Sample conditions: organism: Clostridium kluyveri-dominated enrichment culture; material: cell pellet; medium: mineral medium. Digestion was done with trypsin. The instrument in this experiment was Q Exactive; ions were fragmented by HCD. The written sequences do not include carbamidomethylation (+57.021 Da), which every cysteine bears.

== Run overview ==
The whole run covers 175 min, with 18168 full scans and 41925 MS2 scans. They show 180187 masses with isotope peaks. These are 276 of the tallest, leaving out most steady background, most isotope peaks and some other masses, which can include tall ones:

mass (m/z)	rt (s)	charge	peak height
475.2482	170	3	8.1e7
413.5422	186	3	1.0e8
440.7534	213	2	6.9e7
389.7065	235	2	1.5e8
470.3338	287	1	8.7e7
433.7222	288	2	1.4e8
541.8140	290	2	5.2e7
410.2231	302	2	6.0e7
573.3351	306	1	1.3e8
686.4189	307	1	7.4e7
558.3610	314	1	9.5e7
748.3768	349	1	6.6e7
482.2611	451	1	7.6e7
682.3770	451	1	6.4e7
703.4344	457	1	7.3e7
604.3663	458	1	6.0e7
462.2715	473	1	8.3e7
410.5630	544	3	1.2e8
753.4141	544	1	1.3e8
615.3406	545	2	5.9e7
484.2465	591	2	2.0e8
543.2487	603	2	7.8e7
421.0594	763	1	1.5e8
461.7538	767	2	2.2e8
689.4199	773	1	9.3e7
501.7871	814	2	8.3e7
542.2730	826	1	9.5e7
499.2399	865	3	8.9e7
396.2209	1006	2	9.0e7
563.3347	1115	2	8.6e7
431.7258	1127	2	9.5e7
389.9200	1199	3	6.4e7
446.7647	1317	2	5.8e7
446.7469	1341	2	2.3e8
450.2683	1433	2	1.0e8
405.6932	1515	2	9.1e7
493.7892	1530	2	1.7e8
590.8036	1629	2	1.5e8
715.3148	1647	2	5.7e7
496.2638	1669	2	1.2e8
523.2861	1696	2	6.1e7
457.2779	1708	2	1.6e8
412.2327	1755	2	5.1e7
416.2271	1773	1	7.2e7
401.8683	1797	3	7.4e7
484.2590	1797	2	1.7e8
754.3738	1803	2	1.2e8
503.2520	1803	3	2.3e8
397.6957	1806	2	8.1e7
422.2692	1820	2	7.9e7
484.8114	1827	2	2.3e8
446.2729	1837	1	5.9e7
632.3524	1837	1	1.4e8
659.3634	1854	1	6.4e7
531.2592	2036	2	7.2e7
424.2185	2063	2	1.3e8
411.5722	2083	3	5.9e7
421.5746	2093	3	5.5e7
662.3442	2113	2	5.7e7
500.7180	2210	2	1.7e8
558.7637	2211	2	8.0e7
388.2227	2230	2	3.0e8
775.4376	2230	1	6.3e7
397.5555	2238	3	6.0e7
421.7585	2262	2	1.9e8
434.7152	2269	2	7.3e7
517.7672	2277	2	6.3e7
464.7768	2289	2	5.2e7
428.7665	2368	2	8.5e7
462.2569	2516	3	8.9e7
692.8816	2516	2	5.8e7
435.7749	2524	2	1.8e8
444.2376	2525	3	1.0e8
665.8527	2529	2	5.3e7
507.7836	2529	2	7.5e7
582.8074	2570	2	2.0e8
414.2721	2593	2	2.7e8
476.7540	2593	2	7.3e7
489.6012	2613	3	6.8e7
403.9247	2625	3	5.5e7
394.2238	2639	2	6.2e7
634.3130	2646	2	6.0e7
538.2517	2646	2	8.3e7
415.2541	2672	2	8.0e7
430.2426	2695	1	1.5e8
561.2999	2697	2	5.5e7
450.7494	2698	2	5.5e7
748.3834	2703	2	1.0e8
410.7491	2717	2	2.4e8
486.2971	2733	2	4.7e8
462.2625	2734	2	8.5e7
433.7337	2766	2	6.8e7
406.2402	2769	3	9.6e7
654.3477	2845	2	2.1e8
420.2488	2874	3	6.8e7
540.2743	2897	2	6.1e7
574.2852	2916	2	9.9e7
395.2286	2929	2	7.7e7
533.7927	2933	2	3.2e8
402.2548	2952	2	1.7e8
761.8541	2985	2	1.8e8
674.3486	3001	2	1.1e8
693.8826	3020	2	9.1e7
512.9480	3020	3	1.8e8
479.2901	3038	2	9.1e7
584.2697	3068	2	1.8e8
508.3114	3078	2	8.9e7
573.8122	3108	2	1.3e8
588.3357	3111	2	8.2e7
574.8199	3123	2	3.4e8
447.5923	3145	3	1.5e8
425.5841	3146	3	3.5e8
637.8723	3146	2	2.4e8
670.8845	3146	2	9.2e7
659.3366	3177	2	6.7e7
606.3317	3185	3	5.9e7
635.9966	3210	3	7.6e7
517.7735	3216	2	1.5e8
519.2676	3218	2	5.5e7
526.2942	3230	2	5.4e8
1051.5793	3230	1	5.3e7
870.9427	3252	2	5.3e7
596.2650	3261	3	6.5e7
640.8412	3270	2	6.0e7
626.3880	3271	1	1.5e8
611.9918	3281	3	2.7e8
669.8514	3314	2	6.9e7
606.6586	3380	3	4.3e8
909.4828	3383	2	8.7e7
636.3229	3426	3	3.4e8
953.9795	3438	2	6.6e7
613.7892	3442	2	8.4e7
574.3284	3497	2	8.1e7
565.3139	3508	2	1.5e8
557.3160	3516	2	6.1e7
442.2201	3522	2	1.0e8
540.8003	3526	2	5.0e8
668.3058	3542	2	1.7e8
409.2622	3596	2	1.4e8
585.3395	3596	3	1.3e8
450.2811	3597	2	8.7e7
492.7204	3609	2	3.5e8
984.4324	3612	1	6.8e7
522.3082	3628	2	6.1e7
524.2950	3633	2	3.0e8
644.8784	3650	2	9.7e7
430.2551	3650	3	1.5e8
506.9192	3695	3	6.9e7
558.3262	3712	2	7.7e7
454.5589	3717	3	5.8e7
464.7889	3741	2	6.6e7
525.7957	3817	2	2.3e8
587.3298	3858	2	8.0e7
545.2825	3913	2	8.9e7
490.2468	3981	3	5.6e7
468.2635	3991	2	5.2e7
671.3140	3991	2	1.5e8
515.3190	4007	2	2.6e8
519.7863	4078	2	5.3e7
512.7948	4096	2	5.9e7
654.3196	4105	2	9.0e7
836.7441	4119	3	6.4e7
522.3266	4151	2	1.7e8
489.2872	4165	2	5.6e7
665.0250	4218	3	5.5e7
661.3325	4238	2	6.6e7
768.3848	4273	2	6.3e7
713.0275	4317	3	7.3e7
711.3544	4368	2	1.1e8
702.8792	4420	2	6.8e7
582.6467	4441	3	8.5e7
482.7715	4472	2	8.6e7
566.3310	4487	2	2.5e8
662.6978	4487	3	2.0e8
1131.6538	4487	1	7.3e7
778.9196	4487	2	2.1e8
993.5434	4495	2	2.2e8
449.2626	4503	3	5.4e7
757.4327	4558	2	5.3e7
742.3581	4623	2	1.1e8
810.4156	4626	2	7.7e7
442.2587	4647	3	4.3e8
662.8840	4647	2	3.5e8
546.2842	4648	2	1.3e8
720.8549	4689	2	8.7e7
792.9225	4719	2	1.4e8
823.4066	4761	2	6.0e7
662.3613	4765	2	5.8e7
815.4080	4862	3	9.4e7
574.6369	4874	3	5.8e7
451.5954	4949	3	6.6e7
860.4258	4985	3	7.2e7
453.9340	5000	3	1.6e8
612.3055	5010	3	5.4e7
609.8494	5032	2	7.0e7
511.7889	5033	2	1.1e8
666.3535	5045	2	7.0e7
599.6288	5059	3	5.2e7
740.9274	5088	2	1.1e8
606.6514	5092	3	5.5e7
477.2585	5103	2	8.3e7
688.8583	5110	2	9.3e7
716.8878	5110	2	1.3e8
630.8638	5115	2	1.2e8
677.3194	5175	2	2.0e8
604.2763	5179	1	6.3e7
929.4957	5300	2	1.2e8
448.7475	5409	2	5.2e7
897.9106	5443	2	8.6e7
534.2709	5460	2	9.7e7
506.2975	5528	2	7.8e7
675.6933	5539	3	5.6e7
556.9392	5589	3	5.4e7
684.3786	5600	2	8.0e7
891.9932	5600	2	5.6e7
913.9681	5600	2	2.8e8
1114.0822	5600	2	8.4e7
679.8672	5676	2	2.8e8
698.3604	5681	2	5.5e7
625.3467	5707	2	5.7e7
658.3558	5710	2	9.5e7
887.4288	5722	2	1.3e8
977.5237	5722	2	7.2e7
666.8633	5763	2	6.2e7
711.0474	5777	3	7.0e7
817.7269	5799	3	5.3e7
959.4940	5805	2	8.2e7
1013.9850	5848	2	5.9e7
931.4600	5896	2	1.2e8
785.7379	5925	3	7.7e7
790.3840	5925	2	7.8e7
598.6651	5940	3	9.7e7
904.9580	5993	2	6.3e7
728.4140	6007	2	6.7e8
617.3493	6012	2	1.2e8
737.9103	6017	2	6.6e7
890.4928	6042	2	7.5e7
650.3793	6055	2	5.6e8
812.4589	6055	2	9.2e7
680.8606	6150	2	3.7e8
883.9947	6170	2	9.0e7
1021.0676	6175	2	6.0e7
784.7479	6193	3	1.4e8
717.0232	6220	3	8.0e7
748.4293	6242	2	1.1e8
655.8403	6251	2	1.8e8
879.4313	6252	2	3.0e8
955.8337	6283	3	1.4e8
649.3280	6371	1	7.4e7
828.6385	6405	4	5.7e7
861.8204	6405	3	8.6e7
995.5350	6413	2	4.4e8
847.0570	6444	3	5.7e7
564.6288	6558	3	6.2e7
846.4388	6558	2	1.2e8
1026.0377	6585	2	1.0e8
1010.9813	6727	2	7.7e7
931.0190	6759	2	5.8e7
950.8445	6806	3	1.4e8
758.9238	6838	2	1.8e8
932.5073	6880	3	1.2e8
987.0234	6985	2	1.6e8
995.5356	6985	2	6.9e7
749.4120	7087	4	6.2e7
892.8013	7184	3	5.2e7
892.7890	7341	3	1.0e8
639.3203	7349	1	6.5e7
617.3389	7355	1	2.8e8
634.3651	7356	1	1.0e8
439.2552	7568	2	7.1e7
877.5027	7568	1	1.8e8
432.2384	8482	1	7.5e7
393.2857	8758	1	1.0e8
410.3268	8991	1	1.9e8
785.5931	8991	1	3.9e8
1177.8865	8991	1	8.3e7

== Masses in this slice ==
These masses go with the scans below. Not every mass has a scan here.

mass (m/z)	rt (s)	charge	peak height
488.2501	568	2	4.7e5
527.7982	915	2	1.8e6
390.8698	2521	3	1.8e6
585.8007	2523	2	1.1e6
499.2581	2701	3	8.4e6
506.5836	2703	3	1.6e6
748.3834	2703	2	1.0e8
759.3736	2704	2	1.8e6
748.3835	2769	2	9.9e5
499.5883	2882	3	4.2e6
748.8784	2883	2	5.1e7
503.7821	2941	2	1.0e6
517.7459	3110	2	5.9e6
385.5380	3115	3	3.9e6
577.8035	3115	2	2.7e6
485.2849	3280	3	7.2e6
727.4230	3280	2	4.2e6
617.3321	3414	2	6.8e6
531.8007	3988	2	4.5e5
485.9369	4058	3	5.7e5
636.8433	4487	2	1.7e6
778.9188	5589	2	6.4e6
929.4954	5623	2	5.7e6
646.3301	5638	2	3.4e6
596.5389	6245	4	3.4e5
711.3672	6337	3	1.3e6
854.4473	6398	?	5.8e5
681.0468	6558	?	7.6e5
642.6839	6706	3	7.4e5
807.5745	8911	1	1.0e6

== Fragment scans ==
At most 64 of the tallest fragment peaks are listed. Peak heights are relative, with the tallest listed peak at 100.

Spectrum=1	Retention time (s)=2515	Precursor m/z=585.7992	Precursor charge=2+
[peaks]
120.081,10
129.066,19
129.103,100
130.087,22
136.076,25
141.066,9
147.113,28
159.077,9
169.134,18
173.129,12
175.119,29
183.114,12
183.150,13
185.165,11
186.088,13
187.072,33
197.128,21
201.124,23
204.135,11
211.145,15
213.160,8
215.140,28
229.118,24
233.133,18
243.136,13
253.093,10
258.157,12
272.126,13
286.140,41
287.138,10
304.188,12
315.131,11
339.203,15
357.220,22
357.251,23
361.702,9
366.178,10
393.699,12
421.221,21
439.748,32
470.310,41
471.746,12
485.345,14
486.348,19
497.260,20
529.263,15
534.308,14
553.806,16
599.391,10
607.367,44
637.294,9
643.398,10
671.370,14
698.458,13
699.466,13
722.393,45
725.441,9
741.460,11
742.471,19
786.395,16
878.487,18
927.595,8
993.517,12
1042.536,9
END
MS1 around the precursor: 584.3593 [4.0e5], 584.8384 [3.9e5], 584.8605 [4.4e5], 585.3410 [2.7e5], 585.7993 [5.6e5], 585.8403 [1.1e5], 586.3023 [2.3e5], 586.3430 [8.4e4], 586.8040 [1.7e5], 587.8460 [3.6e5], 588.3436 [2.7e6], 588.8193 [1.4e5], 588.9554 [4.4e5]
Call: LDGVDHLVM(ox)R, 99%
Assigned peaks: y1 175.119, a2 201.124, b2 229.118, y2-CH4SO 258.157, b3 286.140, y6-CH4SO++ 361.702, y6++ 393.699, y3 421.221, y8-CH4SO++ 439.748, y4-CH4SO 470.310, y8++ 471.746, y9-CH4SO++ 497.260, y9++ 529.263, y4 534.308, parent-CH4SO++ 553.806, y5-CH4SO 607.367, b6 637.294, y5 671.370, y6-CH4SO 722.393, y6 786.395, y8-CH4SO 878.487, y9-CH4SO 993.517

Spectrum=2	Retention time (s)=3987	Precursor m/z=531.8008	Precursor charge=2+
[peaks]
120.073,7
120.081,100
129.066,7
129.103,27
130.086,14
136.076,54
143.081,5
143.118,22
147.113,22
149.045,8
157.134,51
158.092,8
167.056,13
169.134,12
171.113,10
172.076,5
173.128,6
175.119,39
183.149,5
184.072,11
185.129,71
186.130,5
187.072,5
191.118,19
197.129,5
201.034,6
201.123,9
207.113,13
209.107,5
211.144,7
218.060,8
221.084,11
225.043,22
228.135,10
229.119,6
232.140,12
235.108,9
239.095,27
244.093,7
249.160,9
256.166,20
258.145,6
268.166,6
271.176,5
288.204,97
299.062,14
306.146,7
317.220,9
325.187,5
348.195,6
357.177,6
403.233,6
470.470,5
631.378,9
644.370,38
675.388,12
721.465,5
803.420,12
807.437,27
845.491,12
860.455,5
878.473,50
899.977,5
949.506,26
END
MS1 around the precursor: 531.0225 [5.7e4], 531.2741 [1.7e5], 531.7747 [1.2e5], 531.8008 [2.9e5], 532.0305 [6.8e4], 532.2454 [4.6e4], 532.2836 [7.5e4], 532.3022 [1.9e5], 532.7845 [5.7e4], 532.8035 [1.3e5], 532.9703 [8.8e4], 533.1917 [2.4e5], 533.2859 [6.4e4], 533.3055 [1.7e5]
Call: LAAYLQDIR, 95%
Assigned peaks: imm. Y 136.076, internal-AA 143.081, a2 157.134, y1-NH3 158.092, y1 175.119, b2 185.129, b2 isotope 186.130, internal-DI-CO 201.123, internal-AY-CO 207.113, internal-DI 229.119, internal-AY 235.108, internal-QD 244.093, b3 256.166, y2-NH3 271.176, y2 288.204, internal-AAY 306.146, internal-AYL 348.195, internal-LQD 357.177, y3 403.233, y5 644.370, y6 807.437, y7-H2O 860.455, y7 878.473, y8 949.506

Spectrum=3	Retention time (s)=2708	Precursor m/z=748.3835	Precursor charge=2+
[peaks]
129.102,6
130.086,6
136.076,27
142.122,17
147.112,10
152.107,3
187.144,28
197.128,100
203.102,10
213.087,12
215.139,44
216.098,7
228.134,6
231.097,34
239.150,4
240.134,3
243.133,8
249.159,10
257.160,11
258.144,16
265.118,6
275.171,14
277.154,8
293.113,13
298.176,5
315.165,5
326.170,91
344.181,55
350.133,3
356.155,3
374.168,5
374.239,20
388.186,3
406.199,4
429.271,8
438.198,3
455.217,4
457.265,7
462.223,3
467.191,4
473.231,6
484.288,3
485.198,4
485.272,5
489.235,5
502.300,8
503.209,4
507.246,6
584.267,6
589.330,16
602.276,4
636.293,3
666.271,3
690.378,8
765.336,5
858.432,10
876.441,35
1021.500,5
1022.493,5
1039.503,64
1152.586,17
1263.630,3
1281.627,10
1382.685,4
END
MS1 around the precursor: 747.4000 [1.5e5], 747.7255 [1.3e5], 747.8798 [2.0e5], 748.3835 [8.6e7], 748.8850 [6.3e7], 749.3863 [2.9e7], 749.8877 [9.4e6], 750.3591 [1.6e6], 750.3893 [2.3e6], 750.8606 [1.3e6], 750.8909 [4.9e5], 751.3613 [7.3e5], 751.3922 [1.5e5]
Call: ITEIYEGTSQVQK, 99%
Assigned peaks: y1-H2O 129.102, y1-NH3 130.086, imm. Y 136.076, y1 147.112, a2 187.144, b2-H2O 197.128, internal-TE-CO 203.102, internal-TE-H2O 213.087, b2 215.139, internal-SQ 216.098, internal-QV 228.134, internal-TE 231.097, internal-EI 243.133, internal-IY-CO 249.159, y2-H2O 257.160, y2-NH3 258.144, internal-YE-CO 265.118, y2 275.171, internal-IY 277.154, internal-YE 293.113, internal-SQV 315.165, b3-H2O 326.170, b3 344.181, internal-YEG 350.133, internal-GTSQ 374.168, y3 374.239, internal-EIY-H2O 388.186, internal-EIY 406.199, a4 429.271, b4 457.265, y4-H2O 484.288, y4-NH3 485.272, y4 502.300, internal-TEIY 507.246, y5 589.330, y6 690.378, y8-H2O 858.432, y8 876.441, y9-H2O 1021.500, y9 1039.503, y10 1152.586, y11-H2O 1263.630, y11 1281.627, y12 1382.685

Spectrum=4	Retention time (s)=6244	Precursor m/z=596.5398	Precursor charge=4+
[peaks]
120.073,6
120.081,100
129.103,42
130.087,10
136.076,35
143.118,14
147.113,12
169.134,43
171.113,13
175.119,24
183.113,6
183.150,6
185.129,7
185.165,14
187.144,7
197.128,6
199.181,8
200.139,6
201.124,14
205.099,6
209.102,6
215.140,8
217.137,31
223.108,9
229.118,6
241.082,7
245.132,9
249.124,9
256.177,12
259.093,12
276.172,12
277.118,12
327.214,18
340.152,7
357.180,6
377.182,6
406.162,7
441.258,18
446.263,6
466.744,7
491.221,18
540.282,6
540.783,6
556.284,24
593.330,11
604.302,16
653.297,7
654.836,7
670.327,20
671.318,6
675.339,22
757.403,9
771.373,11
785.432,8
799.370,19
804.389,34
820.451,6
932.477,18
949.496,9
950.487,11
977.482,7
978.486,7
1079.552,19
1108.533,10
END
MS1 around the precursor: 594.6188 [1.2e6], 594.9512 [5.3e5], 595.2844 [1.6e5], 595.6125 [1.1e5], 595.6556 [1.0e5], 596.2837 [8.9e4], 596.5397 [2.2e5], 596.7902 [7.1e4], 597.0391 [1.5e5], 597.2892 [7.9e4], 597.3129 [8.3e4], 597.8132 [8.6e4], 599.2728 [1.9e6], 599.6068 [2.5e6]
Call: RVANDNEFEEVFKEALNSDR isolated at M+1, 99%
Assigned peaks: imm. F 120.081, internal-VA-CO 143.118, internal-VA 171.113, y1 175.119, internal-AL 185.129, internal-EV-CO 201.124, internal-EV 229.118, internal-EE-H2O 241.082, internal-EF-CO 249.124, b2 256.177, internal-EE 259.093, internal-FK 276.172, internal-EF 277.118, b3 327.214, y3 377.182, internal-EFE 406.162, b4 441.258, y8++ 466.744, y4 491.221, y9++ 540.282, y9++ isotope 540.783, b5 556.284, y5 604.302, b6-NH3 653.297, b6 670.327, y6 675.339, a7 771.373, b7 799.370, y7 804.389, y8 932.477, y9 1079.552

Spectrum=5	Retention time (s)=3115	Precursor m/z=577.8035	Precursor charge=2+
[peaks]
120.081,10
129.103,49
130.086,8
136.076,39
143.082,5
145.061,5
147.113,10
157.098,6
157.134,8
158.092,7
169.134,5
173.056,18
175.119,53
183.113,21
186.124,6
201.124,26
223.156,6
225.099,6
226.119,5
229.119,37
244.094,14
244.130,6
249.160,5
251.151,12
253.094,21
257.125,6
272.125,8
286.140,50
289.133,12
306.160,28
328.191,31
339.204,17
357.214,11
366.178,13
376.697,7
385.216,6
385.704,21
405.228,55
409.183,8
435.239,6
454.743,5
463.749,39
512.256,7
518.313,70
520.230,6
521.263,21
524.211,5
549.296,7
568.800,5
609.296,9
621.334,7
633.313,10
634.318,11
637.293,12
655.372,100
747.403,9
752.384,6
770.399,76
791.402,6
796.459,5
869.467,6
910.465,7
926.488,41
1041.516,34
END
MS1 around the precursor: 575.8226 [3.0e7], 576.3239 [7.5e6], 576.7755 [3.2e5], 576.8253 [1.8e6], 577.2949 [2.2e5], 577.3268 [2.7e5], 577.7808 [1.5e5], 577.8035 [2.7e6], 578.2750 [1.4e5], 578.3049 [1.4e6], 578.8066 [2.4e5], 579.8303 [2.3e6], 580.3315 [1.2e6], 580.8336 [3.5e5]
Relative to scan 1, this peptide measures about 15.99 Da lighter. Recurring here: scan 1's b2, b3, b6 and y1. Shifted by that mass, divided by the ion's charge: scan 1's y3 to 405.228, y4 to 518.313, y5 to 655.372, y6 to 770.399, y6++ to 385.704.
Call: LDGVDHLVMR, 99%
Assigned peaks: internal-GV-CO 129.103, internal-DG-CO 145.061, internal-GV 157.098, y1-NH3 158.092, internal-DG 173.056, y1 175.119, a2 201.124, internal-HL-CO 223.156, internal-DH-CO 225.099, b2 229.119, internal-HL 251.151, internal-DH 253.094, internal-DGV 272.125, b3 286.140, y2-NH3 289.133, y2 306.160, y5++ 328.191, internal-DHL 366.178, y6-H2O++ 376.697, y6++ 385.704, y3 405.228, internal-GVDH 409.183, y7++ 435.239, y8-H2O++ 454.743, y8++ 463.749, y9-H2O++ 512.256, y4 518.313, y9++ 521.263, parent-H2O++ 568.800, a6 609.296, b6 637.293, y5 655.372, y6-H2O 752.384, y6 770.399, y7 869.467, y8 926.488, y9 1041.516

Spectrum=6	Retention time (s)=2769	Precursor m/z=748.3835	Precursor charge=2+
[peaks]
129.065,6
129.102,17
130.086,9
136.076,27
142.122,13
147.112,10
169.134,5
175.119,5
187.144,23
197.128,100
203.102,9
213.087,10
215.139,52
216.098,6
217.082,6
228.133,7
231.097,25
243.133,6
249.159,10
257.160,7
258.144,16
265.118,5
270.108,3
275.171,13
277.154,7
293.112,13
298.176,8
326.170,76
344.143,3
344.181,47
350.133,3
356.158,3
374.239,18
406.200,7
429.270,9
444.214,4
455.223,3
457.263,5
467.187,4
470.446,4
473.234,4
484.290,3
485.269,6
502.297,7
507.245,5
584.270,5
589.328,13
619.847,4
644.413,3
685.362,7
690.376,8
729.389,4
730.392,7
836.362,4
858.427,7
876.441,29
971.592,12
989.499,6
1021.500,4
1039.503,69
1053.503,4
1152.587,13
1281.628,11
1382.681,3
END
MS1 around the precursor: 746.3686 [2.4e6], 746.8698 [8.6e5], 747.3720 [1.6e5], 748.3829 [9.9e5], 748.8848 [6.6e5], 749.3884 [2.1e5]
The same precursor as scan 3. The peaks in common include that scan's y4, y5, y6, y8, y9, y10, y11 and y12.
Call: ITEIYEGTSQVQK, 99%
Assigned peaks: y1-H2O 129.102, y1-NH3 130.086, imm. Y 136.076, y1 147.112, a2 187.144, b2-H2O 197.128, internal-TE-CO 203.102, internal-TE-H2O 213.087, b2 215.139, internal-SQ 216.098, internal-QV 228.133, internal-TE 231.097, internal-EI 243.133, internal-IY-CO 249.159, y2-H2O 257.160, y2-NH3 258.144, internal-YE-CO 265.118, y2 275.171, internal-IY 277.154, internal-YE 293.112, b3-H2O 326.170, b3 344.181, internal-YEG 350.133, y3 374.239, internal-EIY 406.200, a4 429.270, b4 457.263, y4-H2O 484.290, y4-NH3 485.269, y4 502.297, internal-TEIY 507.245, y5 589.328, y6 690.376, y7-H2O 729.389, y8-H2O 858.427, y8 876.441, y9-H2O 1021.500, y9 1039.503, y10 1152.587, y11 1281.628, y12 1382.681

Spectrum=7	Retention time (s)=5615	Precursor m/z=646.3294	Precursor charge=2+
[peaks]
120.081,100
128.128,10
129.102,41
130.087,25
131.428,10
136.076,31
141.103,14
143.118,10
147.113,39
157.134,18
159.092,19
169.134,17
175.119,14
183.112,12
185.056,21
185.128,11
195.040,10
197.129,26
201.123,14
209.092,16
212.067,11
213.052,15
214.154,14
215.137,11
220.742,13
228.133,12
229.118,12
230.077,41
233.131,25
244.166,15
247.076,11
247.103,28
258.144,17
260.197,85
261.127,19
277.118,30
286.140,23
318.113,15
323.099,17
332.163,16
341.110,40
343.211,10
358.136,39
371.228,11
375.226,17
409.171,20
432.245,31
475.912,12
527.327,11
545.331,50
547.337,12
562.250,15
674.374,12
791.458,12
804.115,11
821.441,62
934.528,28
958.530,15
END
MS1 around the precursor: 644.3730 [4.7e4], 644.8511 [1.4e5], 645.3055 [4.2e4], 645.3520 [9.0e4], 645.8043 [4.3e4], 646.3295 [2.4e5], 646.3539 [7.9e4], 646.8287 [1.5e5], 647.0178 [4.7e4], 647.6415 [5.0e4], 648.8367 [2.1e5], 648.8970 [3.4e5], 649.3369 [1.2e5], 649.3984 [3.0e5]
Call: DNQIFEIGDIK, 99%
Assigned peaks: imm. F 120.081, y1-H2O 129.102, y1-NH3 130.087, y1 147.113, internal-DI-CO 201.123, b2-H2O 212.067, b2-NH3 213.052, internal-DI 229.118, b2 230.077, y2 260.197, internal-FE 277.118, internal-IGD 286.140, b3-NH3 341.110, b3 358.136, y3 375.226, y4 432.245, y5 545.331, y6 674.374, y7 821.441, y8 934.528

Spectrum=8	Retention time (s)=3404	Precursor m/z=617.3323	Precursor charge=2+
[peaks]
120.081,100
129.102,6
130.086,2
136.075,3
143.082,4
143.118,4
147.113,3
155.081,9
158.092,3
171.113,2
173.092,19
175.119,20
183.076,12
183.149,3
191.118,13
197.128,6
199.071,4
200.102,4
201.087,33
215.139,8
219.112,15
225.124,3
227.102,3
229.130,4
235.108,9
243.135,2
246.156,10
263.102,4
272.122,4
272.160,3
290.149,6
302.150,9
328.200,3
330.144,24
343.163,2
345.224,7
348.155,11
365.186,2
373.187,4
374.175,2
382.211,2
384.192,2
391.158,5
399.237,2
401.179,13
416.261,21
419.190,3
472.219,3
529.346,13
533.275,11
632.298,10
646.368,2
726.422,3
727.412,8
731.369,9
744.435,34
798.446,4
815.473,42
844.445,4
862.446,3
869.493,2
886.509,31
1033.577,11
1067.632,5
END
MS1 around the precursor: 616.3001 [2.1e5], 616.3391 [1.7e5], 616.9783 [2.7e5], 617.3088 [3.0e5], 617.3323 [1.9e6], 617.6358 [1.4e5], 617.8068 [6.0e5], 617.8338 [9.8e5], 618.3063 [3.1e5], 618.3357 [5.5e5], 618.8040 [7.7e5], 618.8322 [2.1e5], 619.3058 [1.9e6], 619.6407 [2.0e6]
Call: EAFAAQSIAVAR, 99%
Assigned peaks: imm. F 120.081, internal-AA 143.082, internal-AV-CO 143.118, y1-NH3 158.092, internal-AV 171.113, a2 173.092, y1 175.119, b2-H2O 183.076, internal-AF-CO 191.118, internal-AQ 200.102, b2 201.087, internal-AF 219.112, y2-NH3 229.130, y2 246.156, internal-SIA 272.160, internal-AFA 290.149, y3-NH3 328.200, b3-H2O 330.144, y3 345.224, b3 348.155, y4-NH3 399.237, b4-H2O 401.179, y4 416.261, b4 419.190, b5-H2O 472.219, y5 529.346, y7-H2O 726.422, y7-NH3 727.412, y7 744.435, y8-NH3 798.446, y8 815.473, y9 886.509, y10 1033.577

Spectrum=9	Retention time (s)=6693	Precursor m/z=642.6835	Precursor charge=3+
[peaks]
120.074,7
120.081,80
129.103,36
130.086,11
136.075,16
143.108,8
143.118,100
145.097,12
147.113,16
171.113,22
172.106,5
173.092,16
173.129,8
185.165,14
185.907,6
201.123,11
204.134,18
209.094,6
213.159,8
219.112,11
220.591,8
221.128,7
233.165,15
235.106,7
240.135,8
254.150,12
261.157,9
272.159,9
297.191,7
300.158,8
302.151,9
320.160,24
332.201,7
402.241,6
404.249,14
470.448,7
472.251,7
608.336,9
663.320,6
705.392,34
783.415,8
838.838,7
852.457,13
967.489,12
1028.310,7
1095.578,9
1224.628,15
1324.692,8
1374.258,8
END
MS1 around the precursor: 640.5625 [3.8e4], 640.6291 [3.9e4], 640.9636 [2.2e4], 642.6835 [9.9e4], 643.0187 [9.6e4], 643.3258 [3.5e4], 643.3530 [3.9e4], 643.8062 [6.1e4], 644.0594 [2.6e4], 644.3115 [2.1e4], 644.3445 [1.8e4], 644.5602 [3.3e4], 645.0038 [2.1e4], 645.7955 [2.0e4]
Call: GITAFIVEKDFPGFSIGK, 99%
Assigned peaks: imm. F 120.081, y1-H2O 129.103, y1-NH3 130.086, a2 143.118, internal-TA-CO 145.097, y1 147.113, b2 171.113, internal-TA 173.092, internal-SI-CO 173.129, internal-IV-CO 185.165, internal-SI 201.123, y2 204.134, internal-IV 213.159, internal-AF 219.112, internal-FI-CO 233.165, internal-FS 235.106, b3-H2O 254.150, internal-FI 261.157, b3 272.159, internal-FPG 302.151, internal-TAF 320.160, y4 404.249, b5-H2O 472.251, y6 608.336, y7 705.392, y14-H2O++ 783.415, y8 852.457, y9 967.489, y10 1095.578, y11 1224.628

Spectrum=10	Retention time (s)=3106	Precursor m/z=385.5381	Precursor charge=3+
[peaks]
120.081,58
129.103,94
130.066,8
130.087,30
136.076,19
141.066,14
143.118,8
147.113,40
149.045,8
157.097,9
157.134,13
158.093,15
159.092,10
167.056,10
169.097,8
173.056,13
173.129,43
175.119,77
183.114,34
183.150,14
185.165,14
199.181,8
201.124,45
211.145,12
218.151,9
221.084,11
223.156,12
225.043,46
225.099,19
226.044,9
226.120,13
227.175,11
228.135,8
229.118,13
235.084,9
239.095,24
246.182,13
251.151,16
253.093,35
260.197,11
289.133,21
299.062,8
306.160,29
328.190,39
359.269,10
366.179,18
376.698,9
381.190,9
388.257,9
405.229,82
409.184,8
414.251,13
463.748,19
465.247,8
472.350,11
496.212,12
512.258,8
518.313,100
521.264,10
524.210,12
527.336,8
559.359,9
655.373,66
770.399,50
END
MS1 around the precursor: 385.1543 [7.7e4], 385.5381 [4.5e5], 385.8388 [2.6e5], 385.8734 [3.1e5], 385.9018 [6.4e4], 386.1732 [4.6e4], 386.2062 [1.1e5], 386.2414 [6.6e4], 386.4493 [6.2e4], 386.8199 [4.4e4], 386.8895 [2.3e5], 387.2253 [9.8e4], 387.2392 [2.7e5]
The same neutral mass as scan 5, in a different charge state and at about the same time. Shared peaks include scan 5's y2, y3, y4, y5, y5++, y6, y8++ and y9++.
Call: LDGVDHLVMR, 99%
Assigned peaks: internal-GV-CO 129.103, internal-GV 157.097, y1-NH3 158.093, internal-DG 173.056, y1 175.119, a2 201.124, internal-HL-CO 223.156, internal-DH-CO 225.099, b2 229.118, internal-HL 251.151, internal-DH 253.093, y2-NH3 289.133, y2 306.160, y5++ 328.190, internal-DHL 366.179, y6-H2O++ 376.698, y3 405.229, internal-GVDH 409.184, y8++ 463.748, internal-VDHL 465.247, y9-H2O++ 512.258, y4 518.313, y9++ 521.264, y5 655.373, y6 770.399

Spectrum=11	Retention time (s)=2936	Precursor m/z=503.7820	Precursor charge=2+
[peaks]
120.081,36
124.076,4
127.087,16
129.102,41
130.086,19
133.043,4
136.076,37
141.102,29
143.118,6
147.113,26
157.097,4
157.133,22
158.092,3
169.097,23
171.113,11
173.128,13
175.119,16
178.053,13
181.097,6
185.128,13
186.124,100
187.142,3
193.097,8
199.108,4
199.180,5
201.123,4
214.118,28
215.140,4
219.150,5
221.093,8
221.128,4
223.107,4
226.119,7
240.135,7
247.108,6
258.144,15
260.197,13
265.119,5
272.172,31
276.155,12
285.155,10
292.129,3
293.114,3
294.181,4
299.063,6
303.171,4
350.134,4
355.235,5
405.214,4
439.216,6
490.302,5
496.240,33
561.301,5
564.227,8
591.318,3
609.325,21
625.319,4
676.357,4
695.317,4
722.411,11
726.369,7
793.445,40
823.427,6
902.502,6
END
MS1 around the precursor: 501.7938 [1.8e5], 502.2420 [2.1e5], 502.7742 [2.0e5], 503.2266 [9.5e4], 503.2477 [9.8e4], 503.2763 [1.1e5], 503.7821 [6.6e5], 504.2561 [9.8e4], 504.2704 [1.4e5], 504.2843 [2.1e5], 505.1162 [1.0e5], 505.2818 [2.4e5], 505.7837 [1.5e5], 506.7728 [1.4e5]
Call: NVALIGYEK, 99%
Assigned peaks: y1-H2O 129.102, y1-NH3 130.086, imm. Y 136.076, internal-VA-CO 143.118, y1 147.113, internal-AL-CO 157.133, internal-VA 171.113, internal-AL 185.128, a2 186.124, internal-GY-CO 193.097, b2 214.118, internal-GY 221.093, y2-H2O 258.144, internal-YE-CO 265.119, y2 276.155, b3 285.155, internal-YE 293.114, internal-GYE 350.134, internal-ALIG 355.235, y3 439.216, y4 496.240, y5-H2O 591.318, y5 609.325, y6 722.411, y7 793.445

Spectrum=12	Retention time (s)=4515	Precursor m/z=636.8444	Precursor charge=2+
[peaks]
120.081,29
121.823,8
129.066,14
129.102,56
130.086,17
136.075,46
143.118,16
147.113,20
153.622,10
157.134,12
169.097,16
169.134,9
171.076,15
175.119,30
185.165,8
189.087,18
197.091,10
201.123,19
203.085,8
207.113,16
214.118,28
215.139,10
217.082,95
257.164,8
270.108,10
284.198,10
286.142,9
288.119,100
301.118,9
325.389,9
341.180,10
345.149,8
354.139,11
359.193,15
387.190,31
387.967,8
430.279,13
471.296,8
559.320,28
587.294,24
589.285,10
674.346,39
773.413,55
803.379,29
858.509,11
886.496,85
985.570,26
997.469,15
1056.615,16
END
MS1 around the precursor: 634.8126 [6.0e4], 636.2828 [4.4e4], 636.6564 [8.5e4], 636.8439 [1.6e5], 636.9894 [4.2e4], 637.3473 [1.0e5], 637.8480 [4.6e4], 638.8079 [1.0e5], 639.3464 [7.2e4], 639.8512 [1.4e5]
Call: TDAVIVDEVVGR, 99%
Assigned peaks: y1 175.119, a2 189.087, b2 217.082, b3-H2O 270.108, internal-AVI 284.198, internal-DAV 286.142, b3 288.119, a4 359.193, b4 387.190, y4 430.279, y5 559.320, y6 674.346, y7 773.413, y8 886.496, y9 985.570

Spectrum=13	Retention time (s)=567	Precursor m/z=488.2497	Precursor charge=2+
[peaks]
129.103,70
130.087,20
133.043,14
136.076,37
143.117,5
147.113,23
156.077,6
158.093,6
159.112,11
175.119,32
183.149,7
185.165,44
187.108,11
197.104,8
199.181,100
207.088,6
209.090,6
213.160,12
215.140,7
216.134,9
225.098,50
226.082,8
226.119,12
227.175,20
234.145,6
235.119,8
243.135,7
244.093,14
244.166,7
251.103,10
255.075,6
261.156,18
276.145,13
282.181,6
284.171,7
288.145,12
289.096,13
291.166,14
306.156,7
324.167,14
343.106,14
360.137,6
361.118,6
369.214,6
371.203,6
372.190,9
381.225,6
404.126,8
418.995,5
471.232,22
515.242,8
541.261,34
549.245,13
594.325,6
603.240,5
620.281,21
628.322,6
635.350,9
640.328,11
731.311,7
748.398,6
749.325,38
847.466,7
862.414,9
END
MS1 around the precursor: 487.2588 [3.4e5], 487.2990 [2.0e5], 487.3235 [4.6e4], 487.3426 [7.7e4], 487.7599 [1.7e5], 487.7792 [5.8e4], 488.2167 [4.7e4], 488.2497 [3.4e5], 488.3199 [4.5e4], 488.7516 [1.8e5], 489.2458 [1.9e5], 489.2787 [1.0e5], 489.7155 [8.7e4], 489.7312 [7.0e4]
Call: LIEACQNK, 98%
Assigned peaks: y1-H2O 129.103, y1-NH3 130.087, imm. C(cam) 133.043, y1 147.113, a2 199.181, b2 227.175, y2 261.156, internal-EAC-H2O 343.106, internal-ACQ 360.137, internal-EAC 361.118, y3-H2O 371.203, y3-NH3 372.190, y4 549.245, y5 620.281, y6-H2O 731.311, y6 749.325, y7 862.414

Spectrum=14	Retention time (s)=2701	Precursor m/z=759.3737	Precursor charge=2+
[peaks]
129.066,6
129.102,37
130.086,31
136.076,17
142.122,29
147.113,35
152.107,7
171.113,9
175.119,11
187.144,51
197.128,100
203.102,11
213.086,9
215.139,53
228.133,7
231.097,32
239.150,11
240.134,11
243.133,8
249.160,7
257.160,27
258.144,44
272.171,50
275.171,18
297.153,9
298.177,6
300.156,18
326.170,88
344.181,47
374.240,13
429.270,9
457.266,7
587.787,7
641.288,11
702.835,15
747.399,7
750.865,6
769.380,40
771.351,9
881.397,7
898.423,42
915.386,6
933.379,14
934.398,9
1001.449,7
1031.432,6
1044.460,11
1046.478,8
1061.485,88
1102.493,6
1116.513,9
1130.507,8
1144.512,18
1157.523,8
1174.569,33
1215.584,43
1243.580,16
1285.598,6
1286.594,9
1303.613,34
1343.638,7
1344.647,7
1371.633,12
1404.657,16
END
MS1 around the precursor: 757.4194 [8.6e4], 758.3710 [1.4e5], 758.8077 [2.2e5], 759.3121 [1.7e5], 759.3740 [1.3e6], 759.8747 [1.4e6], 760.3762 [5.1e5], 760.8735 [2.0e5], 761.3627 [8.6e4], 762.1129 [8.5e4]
Compared with scan 3, this peptide measures about 21.98 Da heavier. Shared peaks include scan 3's b2, b3, b4, y1, y2 and y3. Shifted by that mass: scan 3's y8 to 898.423, y9 to 1061.485, y10 to 1174.569, y11 to 1303.613, y12 to 1404.657.
Call: ITEIYEGTSQVQK and a sodium ion in place of a proton (+21.982 Da), position not fixed by the fragments, 90%
Assigned peaks: y1-H2O 129.102, y1-NH3 130.086, imm. Y 136.076, y1 147.113, a2 187.144, b2-H2O 197.128, internal-TE-CO 203.102, internal-TE-H2O 213.086, b2 215.139, internal-QV 228.133, internal-TE 231.097, internal-EI 243.133, y2-H2O 257.160, y2-NH3 258.144, y2 275.171, b3-H2O 326.170, b3 344.181, y3 374.240, a4 429.270, b4 457.266, y10++ 587.787, y12++ 702.835, y7 747.399, parent-NH3++ 750.865, b6 771.351, y8-NH3 881.397, y8 898.423, y9-NH3 1044.460, y9 1061.485, a10 1116.513, b10 1144.512, y10 1174.569, a11 1215.584, b11 1243.580, y11-H2O 1285.598, y11-NH3 1286.594, y11 1303.613, a12 1343.638, a12 isotope 1344.647, b12 1371.633, y12 1404.657

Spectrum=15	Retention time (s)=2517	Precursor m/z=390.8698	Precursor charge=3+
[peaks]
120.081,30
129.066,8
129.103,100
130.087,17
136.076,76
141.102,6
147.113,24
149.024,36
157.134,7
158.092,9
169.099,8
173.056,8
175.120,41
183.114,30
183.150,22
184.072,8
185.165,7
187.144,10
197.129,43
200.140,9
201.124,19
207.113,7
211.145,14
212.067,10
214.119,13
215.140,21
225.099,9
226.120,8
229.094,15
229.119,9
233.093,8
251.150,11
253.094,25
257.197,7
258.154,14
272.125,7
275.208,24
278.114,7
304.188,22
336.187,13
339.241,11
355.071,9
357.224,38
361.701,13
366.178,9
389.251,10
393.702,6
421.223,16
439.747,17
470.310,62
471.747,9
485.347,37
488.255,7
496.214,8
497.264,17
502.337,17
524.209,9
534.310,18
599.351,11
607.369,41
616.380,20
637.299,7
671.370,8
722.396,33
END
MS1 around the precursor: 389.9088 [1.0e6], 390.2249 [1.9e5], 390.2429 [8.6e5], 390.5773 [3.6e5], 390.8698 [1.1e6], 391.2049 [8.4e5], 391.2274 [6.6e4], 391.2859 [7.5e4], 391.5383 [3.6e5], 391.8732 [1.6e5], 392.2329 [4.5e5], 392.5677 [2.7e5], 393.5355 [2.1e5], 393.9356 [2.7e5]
The same neutral mass as scan 1, in a different charge state and at about the same time. Recurring here: that scan's b2, b6, y1, y3, y4, y5, y6++ and y8++.
Call: LDGVDHLVM(ox)R, 90%
Assigned peaks: y1-NH3 158.092, y1 175.120, a2 201.124, b2 229.119, y5-CH4SO++ 304.188, y5++ 336.187, y3-CH4SO 357.224, y6-CH4SO++ 361.701, y6++ 393.702, y3 421.223, y8-CH4SO++ 439.747, y4-CH4SO 470.310, y8++ 471.747, y4 534.310, y5-CH4SO 607.369, b6 637.299, y5 671.370, y6-CH4SO 722.396

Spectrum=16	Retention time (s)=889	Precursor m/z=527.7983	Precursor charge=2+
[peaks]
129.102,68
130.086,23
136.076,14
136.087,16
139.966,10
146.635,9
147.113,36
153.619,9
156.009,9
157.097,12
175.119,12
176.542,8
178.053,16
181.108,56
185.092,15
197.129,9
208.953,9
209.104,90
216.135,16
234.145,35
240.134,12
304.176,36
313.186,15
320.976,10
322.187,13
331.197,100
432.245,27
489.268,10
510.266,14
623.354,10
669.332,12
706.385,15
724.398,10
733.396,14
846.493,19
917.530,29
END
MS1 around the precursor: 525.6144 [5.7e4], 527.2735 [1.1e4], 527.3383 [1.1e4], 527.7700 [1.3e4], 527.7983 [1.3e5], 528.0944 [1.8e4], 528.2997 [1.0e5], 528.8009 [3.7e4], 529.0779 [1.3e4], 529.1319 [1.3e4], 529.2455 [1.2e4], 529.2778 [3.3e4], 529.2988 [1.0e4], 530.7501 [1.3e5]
Call: HALSTITPSK, 99%
Assigned peaks: y1-H2O 129.102, y1-NH3 130.086, y1 147.113, internal-PS-CO 157.097, a2 181.108, internal-PS 185.092, b2 209.104, y2-H2O 216.135, y2 234.145, b3-H2O 304.176, y3-H2O 313.186, b3 322.187, y3 331.197, y4 432.245, b5 510.266, b6 623.354, b7-H2O 706.385, b7 724.398, y8 846.493, y9 917.530

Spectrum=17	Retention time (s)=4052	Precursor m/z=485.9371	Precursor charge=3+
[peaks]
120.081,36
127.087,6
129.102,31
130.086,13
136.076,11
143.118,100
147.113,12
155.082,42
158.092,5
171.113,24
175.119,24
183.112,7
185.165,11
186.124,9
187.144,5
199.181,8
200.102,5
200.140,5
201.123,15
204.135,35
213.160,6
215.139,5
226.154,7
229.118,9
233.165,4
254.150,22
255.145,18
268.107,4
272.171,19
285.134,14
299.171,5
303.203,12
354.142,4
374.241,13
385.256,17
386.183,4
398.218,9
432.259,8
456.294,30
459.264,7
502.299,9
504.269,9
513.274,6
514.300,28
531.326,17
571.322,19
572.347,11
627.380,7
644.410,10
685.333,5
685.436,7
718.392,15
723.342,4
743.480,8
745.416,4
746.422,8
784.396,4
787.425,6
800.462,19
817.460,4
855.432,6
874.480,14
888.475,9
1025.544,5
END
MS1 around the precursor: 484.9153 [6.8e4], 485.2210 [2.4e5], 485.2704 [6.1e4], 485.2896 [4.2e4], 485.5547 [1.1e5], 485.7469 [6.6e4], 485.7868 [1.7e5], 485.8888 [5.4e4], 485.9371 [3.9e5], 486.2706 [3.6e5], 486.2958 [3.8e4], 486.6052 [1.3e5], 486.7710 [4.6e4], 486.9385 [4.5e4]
Call: GILFHTDAVQAVGK, 99%
Assigned peaks: imm. F 120.081, y1-H2O 129.102, y1-NH3 130.086, a2 143.118, y1 147.113, b2 171.113, y2-H2O 186.124, y2 204.135, internal-AVQ 299.171, y3 303.203, internal-HTD 354.142, y4 374.241, internal-FHT 386.183, internal-LFH 398.218, y5 502.299, y10-H2O++ 504.269, y10++ 513.274, b7 784.396, y8 787.425, b8 855.432, y9 888.475, y10 1025.544

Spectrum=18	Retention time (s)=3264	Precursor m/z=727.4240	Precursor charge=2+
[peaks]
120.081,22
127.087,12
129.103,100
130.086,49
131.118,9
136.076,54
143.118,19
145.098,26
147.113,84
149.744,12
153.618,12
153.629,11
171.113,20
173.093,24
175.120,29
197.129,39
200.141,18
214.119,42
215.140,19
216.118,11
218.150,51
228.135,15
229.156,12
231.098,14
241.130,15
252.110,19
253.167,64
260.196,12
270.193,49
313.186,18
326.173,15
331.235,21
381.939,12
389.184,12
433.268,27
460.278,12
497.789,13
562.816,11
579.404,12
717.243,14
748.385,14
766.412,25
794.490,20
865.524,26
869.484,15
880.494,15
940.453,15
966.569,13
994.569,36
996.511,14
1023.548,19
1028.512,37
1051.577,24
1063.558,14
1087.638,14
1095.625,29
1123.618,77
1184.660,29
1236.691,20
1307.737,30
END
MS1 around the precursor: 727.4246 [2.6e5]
Call: IRPVLTNAEELAK, 99%
Assigned peaks: y1-H2O 129.103, y1-NH3 130.086, y1 147.113, internal-PV 197.129, y2-H2O 200.141, internal-LT 215.140, y2 218.150, b2-NH3 253.167, b2 270.193, y3 331.235, b8++ 433.268, y4 460.278, b9++ 497.789, b5 579.404, b7 794.490, b8 865.524, a9 966.569, b9 994.569, a10 1095.625, b10 1123.618, y11 1184.660, b11 1236.691, b12 1307.737

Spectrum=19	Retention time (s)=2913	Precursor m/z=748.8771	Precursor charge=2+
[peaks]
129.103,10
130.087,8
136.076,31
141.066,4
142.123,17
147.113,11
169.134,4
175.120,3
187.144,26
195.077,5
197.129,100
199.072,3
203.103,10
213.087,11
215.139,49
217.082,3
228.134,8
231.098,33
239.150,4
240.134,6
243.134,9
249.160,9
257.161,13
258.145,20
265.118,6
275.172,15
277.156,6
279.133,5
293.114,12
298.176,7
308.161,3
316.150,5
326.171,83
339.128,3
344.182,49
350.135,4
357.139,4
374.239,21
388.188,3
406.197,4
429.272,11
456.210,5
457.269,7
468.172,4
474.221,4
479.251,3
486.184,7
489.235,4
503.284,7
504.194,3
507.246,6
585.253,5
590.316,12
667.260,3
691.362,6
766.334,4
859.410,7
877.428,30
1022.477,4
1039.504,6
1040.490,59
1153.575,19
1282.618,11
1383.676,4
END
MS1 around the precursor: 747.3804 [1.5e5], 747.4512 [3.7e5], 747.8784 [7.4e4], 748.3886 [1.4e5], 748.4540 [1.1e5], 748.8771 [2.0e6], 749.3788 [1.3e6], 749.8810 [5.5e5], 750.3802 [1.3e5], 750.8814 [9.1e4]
Relative to scan 3, the neutral mass is about 0.99 Da heavier. The peaks in common include scan 3's b2, b3, b4, y1, y2 and y3. Moved by the same mass: that scan's y4 to 503.284, y5 to 590.316, y6 to 691.362, y8 to 877.428, y9 to 1040.490.
Call: ITEIYEGTSQ(deam)VQK, 99%
Assigned peaks: y1-H2O 129.103, y1-NH3 130.087, imm. Y 136.076, y1 147.113, a2 187.144, b2-H2O 197.129, internal-SQ(deam)-H2O 199.072, internal-TE-CO 203.103, internal-TE-H2O 213.087, b2 215.139, internal-SQ(deam) 217.082, internal-VQ 228.134, internal-TE 231.098, internal-EI 243.134, internal-IY-CO 249.160, y2-H2O 257.161, y2-NH3 258.145, internal-YE-CO 265.118, y2 275.172, internal-IY 277.156, internal-YE 293.114, internal-SQ(deam)V 316.150, b3-H2O 326.171, b3 344.182, internal-YEG 350.135, y3 374.239, internal-EIY-H2O 388.188, internal-EIY 406.197, a4 429.272, b4 457.269, y4 503.284, internal-TEIY 507.246, y5 590.316, y6 691.362, y8-H2O 859.410, y8 877.428, y9-H2O 1022.477, y9 1040.490, y10 1153.575, y11 1282.618, y12 1383.676

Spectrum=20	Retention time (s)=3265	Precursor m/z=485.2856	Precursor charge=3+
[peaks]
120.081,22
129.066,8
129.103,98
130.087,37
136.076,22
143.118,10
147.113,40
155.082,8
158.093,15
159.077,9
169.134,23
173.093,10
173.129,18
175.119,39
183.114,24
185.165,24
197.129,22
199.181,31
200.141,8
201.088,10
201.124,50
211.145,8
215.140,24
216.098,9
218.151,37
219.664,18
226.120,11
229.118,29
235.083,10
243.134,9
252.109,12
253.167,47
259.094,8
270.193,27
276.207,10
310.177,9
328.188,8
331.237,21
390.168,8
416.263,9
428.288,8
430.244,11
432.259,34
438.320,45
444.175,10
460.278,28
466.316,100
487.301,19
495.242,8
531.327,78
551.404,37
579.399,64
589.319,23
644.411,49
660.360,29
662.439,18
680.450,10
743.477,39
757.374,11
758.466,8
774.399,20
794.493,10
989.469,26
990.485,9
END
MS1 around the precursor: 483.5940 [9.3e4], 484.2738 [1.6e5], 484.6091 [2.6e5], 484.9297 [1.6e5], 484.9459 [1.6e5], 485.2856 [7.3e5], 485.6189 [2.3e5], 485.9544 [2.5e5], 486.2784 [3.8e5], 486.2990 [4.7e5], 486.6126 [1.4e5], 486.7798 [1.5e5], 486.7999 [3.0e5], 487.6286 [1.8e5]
Same neutral mass as scan 18, in a different charge state and at about the same time. The peaks in common include that scan's b2, b5, b7, y1, y2, y3 and y4.
Call: IRPVLTNAEELAK, 99%
Assigned peaks: y1-H2O 129.103, y1-NH3 130.087, y1 147.113, b3-H2O++ 175.119, y2-H2O 200.141, y2-NH3 201.124, y2 218.151, b2-NH3 253.167, b2 270.193, y3 331.237, a4 438.320, internal-NAEE 444.175, y4 460.278, b4 466.316, a5 551.404, b5 579.399, y5 589.319, y6 660.360, b6-H2O 662.439, b6 680.450, y7-NH3 757.374, y7 774.399, b7 794.493

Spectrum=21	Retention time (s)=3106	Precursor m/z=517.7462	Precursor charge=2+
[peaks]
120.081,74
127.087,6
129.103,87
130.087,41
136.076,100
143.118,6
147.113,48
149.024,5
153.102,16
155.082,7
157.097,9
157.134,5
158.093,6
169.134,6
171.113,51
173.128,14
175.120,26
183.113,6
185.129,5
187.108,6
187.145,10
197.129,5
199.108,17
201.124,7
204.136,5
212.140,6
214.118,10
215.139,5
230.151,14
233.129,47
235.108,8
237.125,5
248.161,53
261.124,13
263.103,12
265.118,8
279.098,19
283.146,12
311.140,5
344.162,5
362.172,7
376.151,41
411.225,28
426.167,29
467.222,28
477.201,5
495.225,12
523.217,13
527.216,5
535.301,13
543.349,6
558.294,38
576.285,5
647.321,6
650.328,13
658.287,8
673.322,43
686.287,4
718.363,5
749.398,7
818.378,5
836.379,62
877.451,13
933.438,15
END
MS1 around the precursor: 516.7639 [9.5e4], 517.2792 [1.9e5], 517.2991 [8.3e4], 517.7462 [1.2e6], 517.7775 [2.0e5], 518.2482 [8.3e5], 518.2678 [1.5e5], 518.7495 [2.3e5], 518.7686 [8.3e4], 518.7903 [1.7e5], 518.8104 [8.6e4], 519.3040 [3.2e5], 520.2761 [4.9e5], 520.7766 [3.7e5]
Call: TPYDFYTK, 99%
Assigned peaks: imm. F 120.081, y1-H2O 129.103, y1-NH3 130.087, imm. Y 136.076, y1 147.113, a2 171.113, b2 199.108, y2-H2O 230.151, internal-PY-CO 233.129, internal-DF-CO 235.108, internal-YT-CO 237.125, y2 248.161, internal-PY 261.124, internal-DF 263.103, internal-YT 265.118, internal-YD 279.098, internal-FY-CO 283.146, internal-FY 311.140, b3-H2O 344.162, b3 362.172, internal-PYD 376.151, y3 411.225, internal-YDF 426.167, y7++ 467.222, b4 477.201, internal-PYDF 523.217, internal-DFYT 527.216, y4 558.294, y5 673.322, internal-PYDFY 686.287, y6-H2O 818.378, y6 836.379, y7 933.438

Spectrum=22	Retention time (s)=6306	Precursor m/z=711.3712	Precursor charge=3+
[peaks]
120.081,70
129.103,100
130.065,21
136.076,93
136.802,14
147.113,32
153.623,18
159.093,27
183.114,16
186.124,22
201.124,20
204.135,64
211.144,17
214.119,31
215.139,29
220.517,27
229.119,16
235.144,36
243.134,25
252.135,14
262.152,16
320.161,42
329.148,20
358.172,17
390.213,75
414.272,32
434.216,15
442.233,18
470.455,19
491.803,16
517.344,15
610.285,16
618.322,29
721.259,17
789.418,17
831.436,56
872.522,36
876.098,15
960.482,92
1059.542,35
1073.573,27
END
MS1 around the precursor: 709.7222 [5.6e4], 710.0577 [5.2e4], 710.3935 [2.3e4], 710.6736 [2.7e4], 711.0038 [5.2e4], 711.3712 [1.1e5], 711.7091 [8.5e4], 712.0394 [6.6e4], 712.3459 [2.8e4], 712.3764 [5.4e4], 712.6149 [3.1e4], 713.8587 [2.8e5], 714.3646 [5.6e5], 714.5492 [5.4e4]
Call: FKGVIEN(deam)GGGVIENVDIWGK, 85%
Assigned peaks: imm. F 120.081, y1-H2O 129.103, y1 147.113, imm. W 159.093, y2-H2O 186.124, y2 204.135, internal-GGV 214.119, internal-NVD 329.148, y3 390.213, internal-NVDI 442.233, y5 618.322, b7 789.418, y7 831.436, b10 960.482, b11 1059.542, y9 1073.573

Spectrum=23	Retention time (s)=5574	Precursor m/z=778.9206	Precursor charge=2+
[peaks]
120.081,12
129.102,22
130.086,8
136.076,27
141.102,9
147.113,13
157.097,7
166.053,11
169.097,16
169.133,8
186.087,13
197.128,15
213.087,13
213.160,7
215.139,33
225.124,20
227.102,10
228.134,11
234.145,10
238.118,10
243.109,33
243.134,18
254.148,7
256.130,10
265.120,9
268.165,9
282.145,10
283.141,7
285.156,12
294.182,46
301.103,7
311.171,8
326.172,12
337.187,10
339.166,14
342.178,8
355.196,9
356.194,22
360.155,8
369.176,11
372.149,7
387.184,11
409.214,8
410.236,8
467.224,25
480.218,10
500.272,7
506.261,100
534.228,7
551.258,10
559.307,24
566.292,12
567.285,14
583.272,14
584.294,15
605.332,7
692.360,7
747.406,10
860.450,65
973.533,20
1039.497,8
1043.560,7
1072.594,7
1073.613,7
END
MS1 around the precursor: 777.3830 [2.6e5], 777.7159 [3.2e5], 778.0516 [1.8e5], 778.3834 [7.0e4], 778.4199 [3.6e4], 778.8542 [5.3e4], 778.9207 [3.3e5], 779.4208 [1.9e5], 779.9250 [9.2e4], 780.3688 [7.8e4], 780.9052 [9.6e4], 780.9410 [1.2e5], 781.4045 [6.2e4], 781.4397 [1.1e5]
Call: ELGGQVIPASVPDFK, 99%
Assigned peaks: imm. F 120.081, y1-H2O 129.102, y1-NH3 130.086, internal-PA-CO 141.102, y1 147.113, internal-PA 169.097, internal-VP-CO 169.133, internal-GQ 186.087, internal-VP 197.128, internal-PD 213.087, internal-VI 213.160, a2 215.139, b2-H2O 225.124, internal-QV 228.134, internal-PAS-H2O 238.118, internal-GGQ 243.109, b2 243.134, internal-PAS 256.130, b3-H2O 282.145, internal-GQV 285.156, y2 294.182, b4-H2O 339.166, internal-GGQV 342.178, internal-PASV 355.196, internal-LGGQ 356.194, internal-PDF 360.155, b5-H2O 467.224, y4 506.261, b6-H2O 566.292, y5 605.332, y6 692.360, y8 860.450, y9 973.533, y10 1072.594

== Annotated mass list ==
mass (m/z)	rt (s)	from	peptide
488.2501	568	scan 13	LIEACQNK
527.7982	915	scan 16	HALSTITPSK
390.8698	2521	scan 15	LDGVDHLVM(ox)R
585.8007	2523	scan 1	LDGVDHLVM(ox)R
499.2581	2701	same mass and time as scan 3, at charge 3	ITEIYEGTSQVQK
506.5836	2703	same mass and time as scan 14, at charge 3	ITEIYEGTSQVQK with a sodium ion in place of a proton (+21.982 Da); the site is not settled
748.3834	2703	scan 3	ITEIYEGTSQVQK
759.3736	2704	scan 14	ITEIYEGTSQVQK with a sodium ion in place of a proton (+21.982 Da); the site is not settled
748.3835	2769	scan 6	ITEIYEGTSQVQK
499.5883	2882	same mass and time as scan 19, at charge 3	ITEIYEGTSQ(deam)VQK
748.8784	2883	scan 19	ITEIYEGTSQ(deam)VQK
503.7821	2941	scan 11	NVALIGYEK
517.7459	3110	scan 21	TPYDFYTK
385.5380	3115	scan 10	LDGVDHLVMR
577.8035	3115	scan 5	LDGVDHLVMR
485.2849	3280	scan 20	IRPVLTNAEELAK
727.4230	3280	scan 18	IRPVLTNAEELAK
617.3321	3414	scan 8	EAFAAQSIAVAR
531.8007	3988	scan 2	LAAYLQDIR
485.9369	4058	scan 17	GILFHTDAVQAVGK
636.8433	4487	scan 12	TDAVIVDEVVGR
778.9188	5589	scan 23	ELGGQVIPASVPDFK
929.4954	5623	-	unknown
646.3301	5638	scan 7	DNQIFEIGDIK
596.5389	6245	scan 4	RVANDNEFEEVFKEALNSDR isolated at M+1
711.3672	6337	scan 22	FKGVIEN(deam)GGGVIENVDIWGK
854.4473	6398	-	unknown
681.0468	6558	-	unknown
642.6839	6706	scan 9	GITAFIVEKDFPGFSIGK
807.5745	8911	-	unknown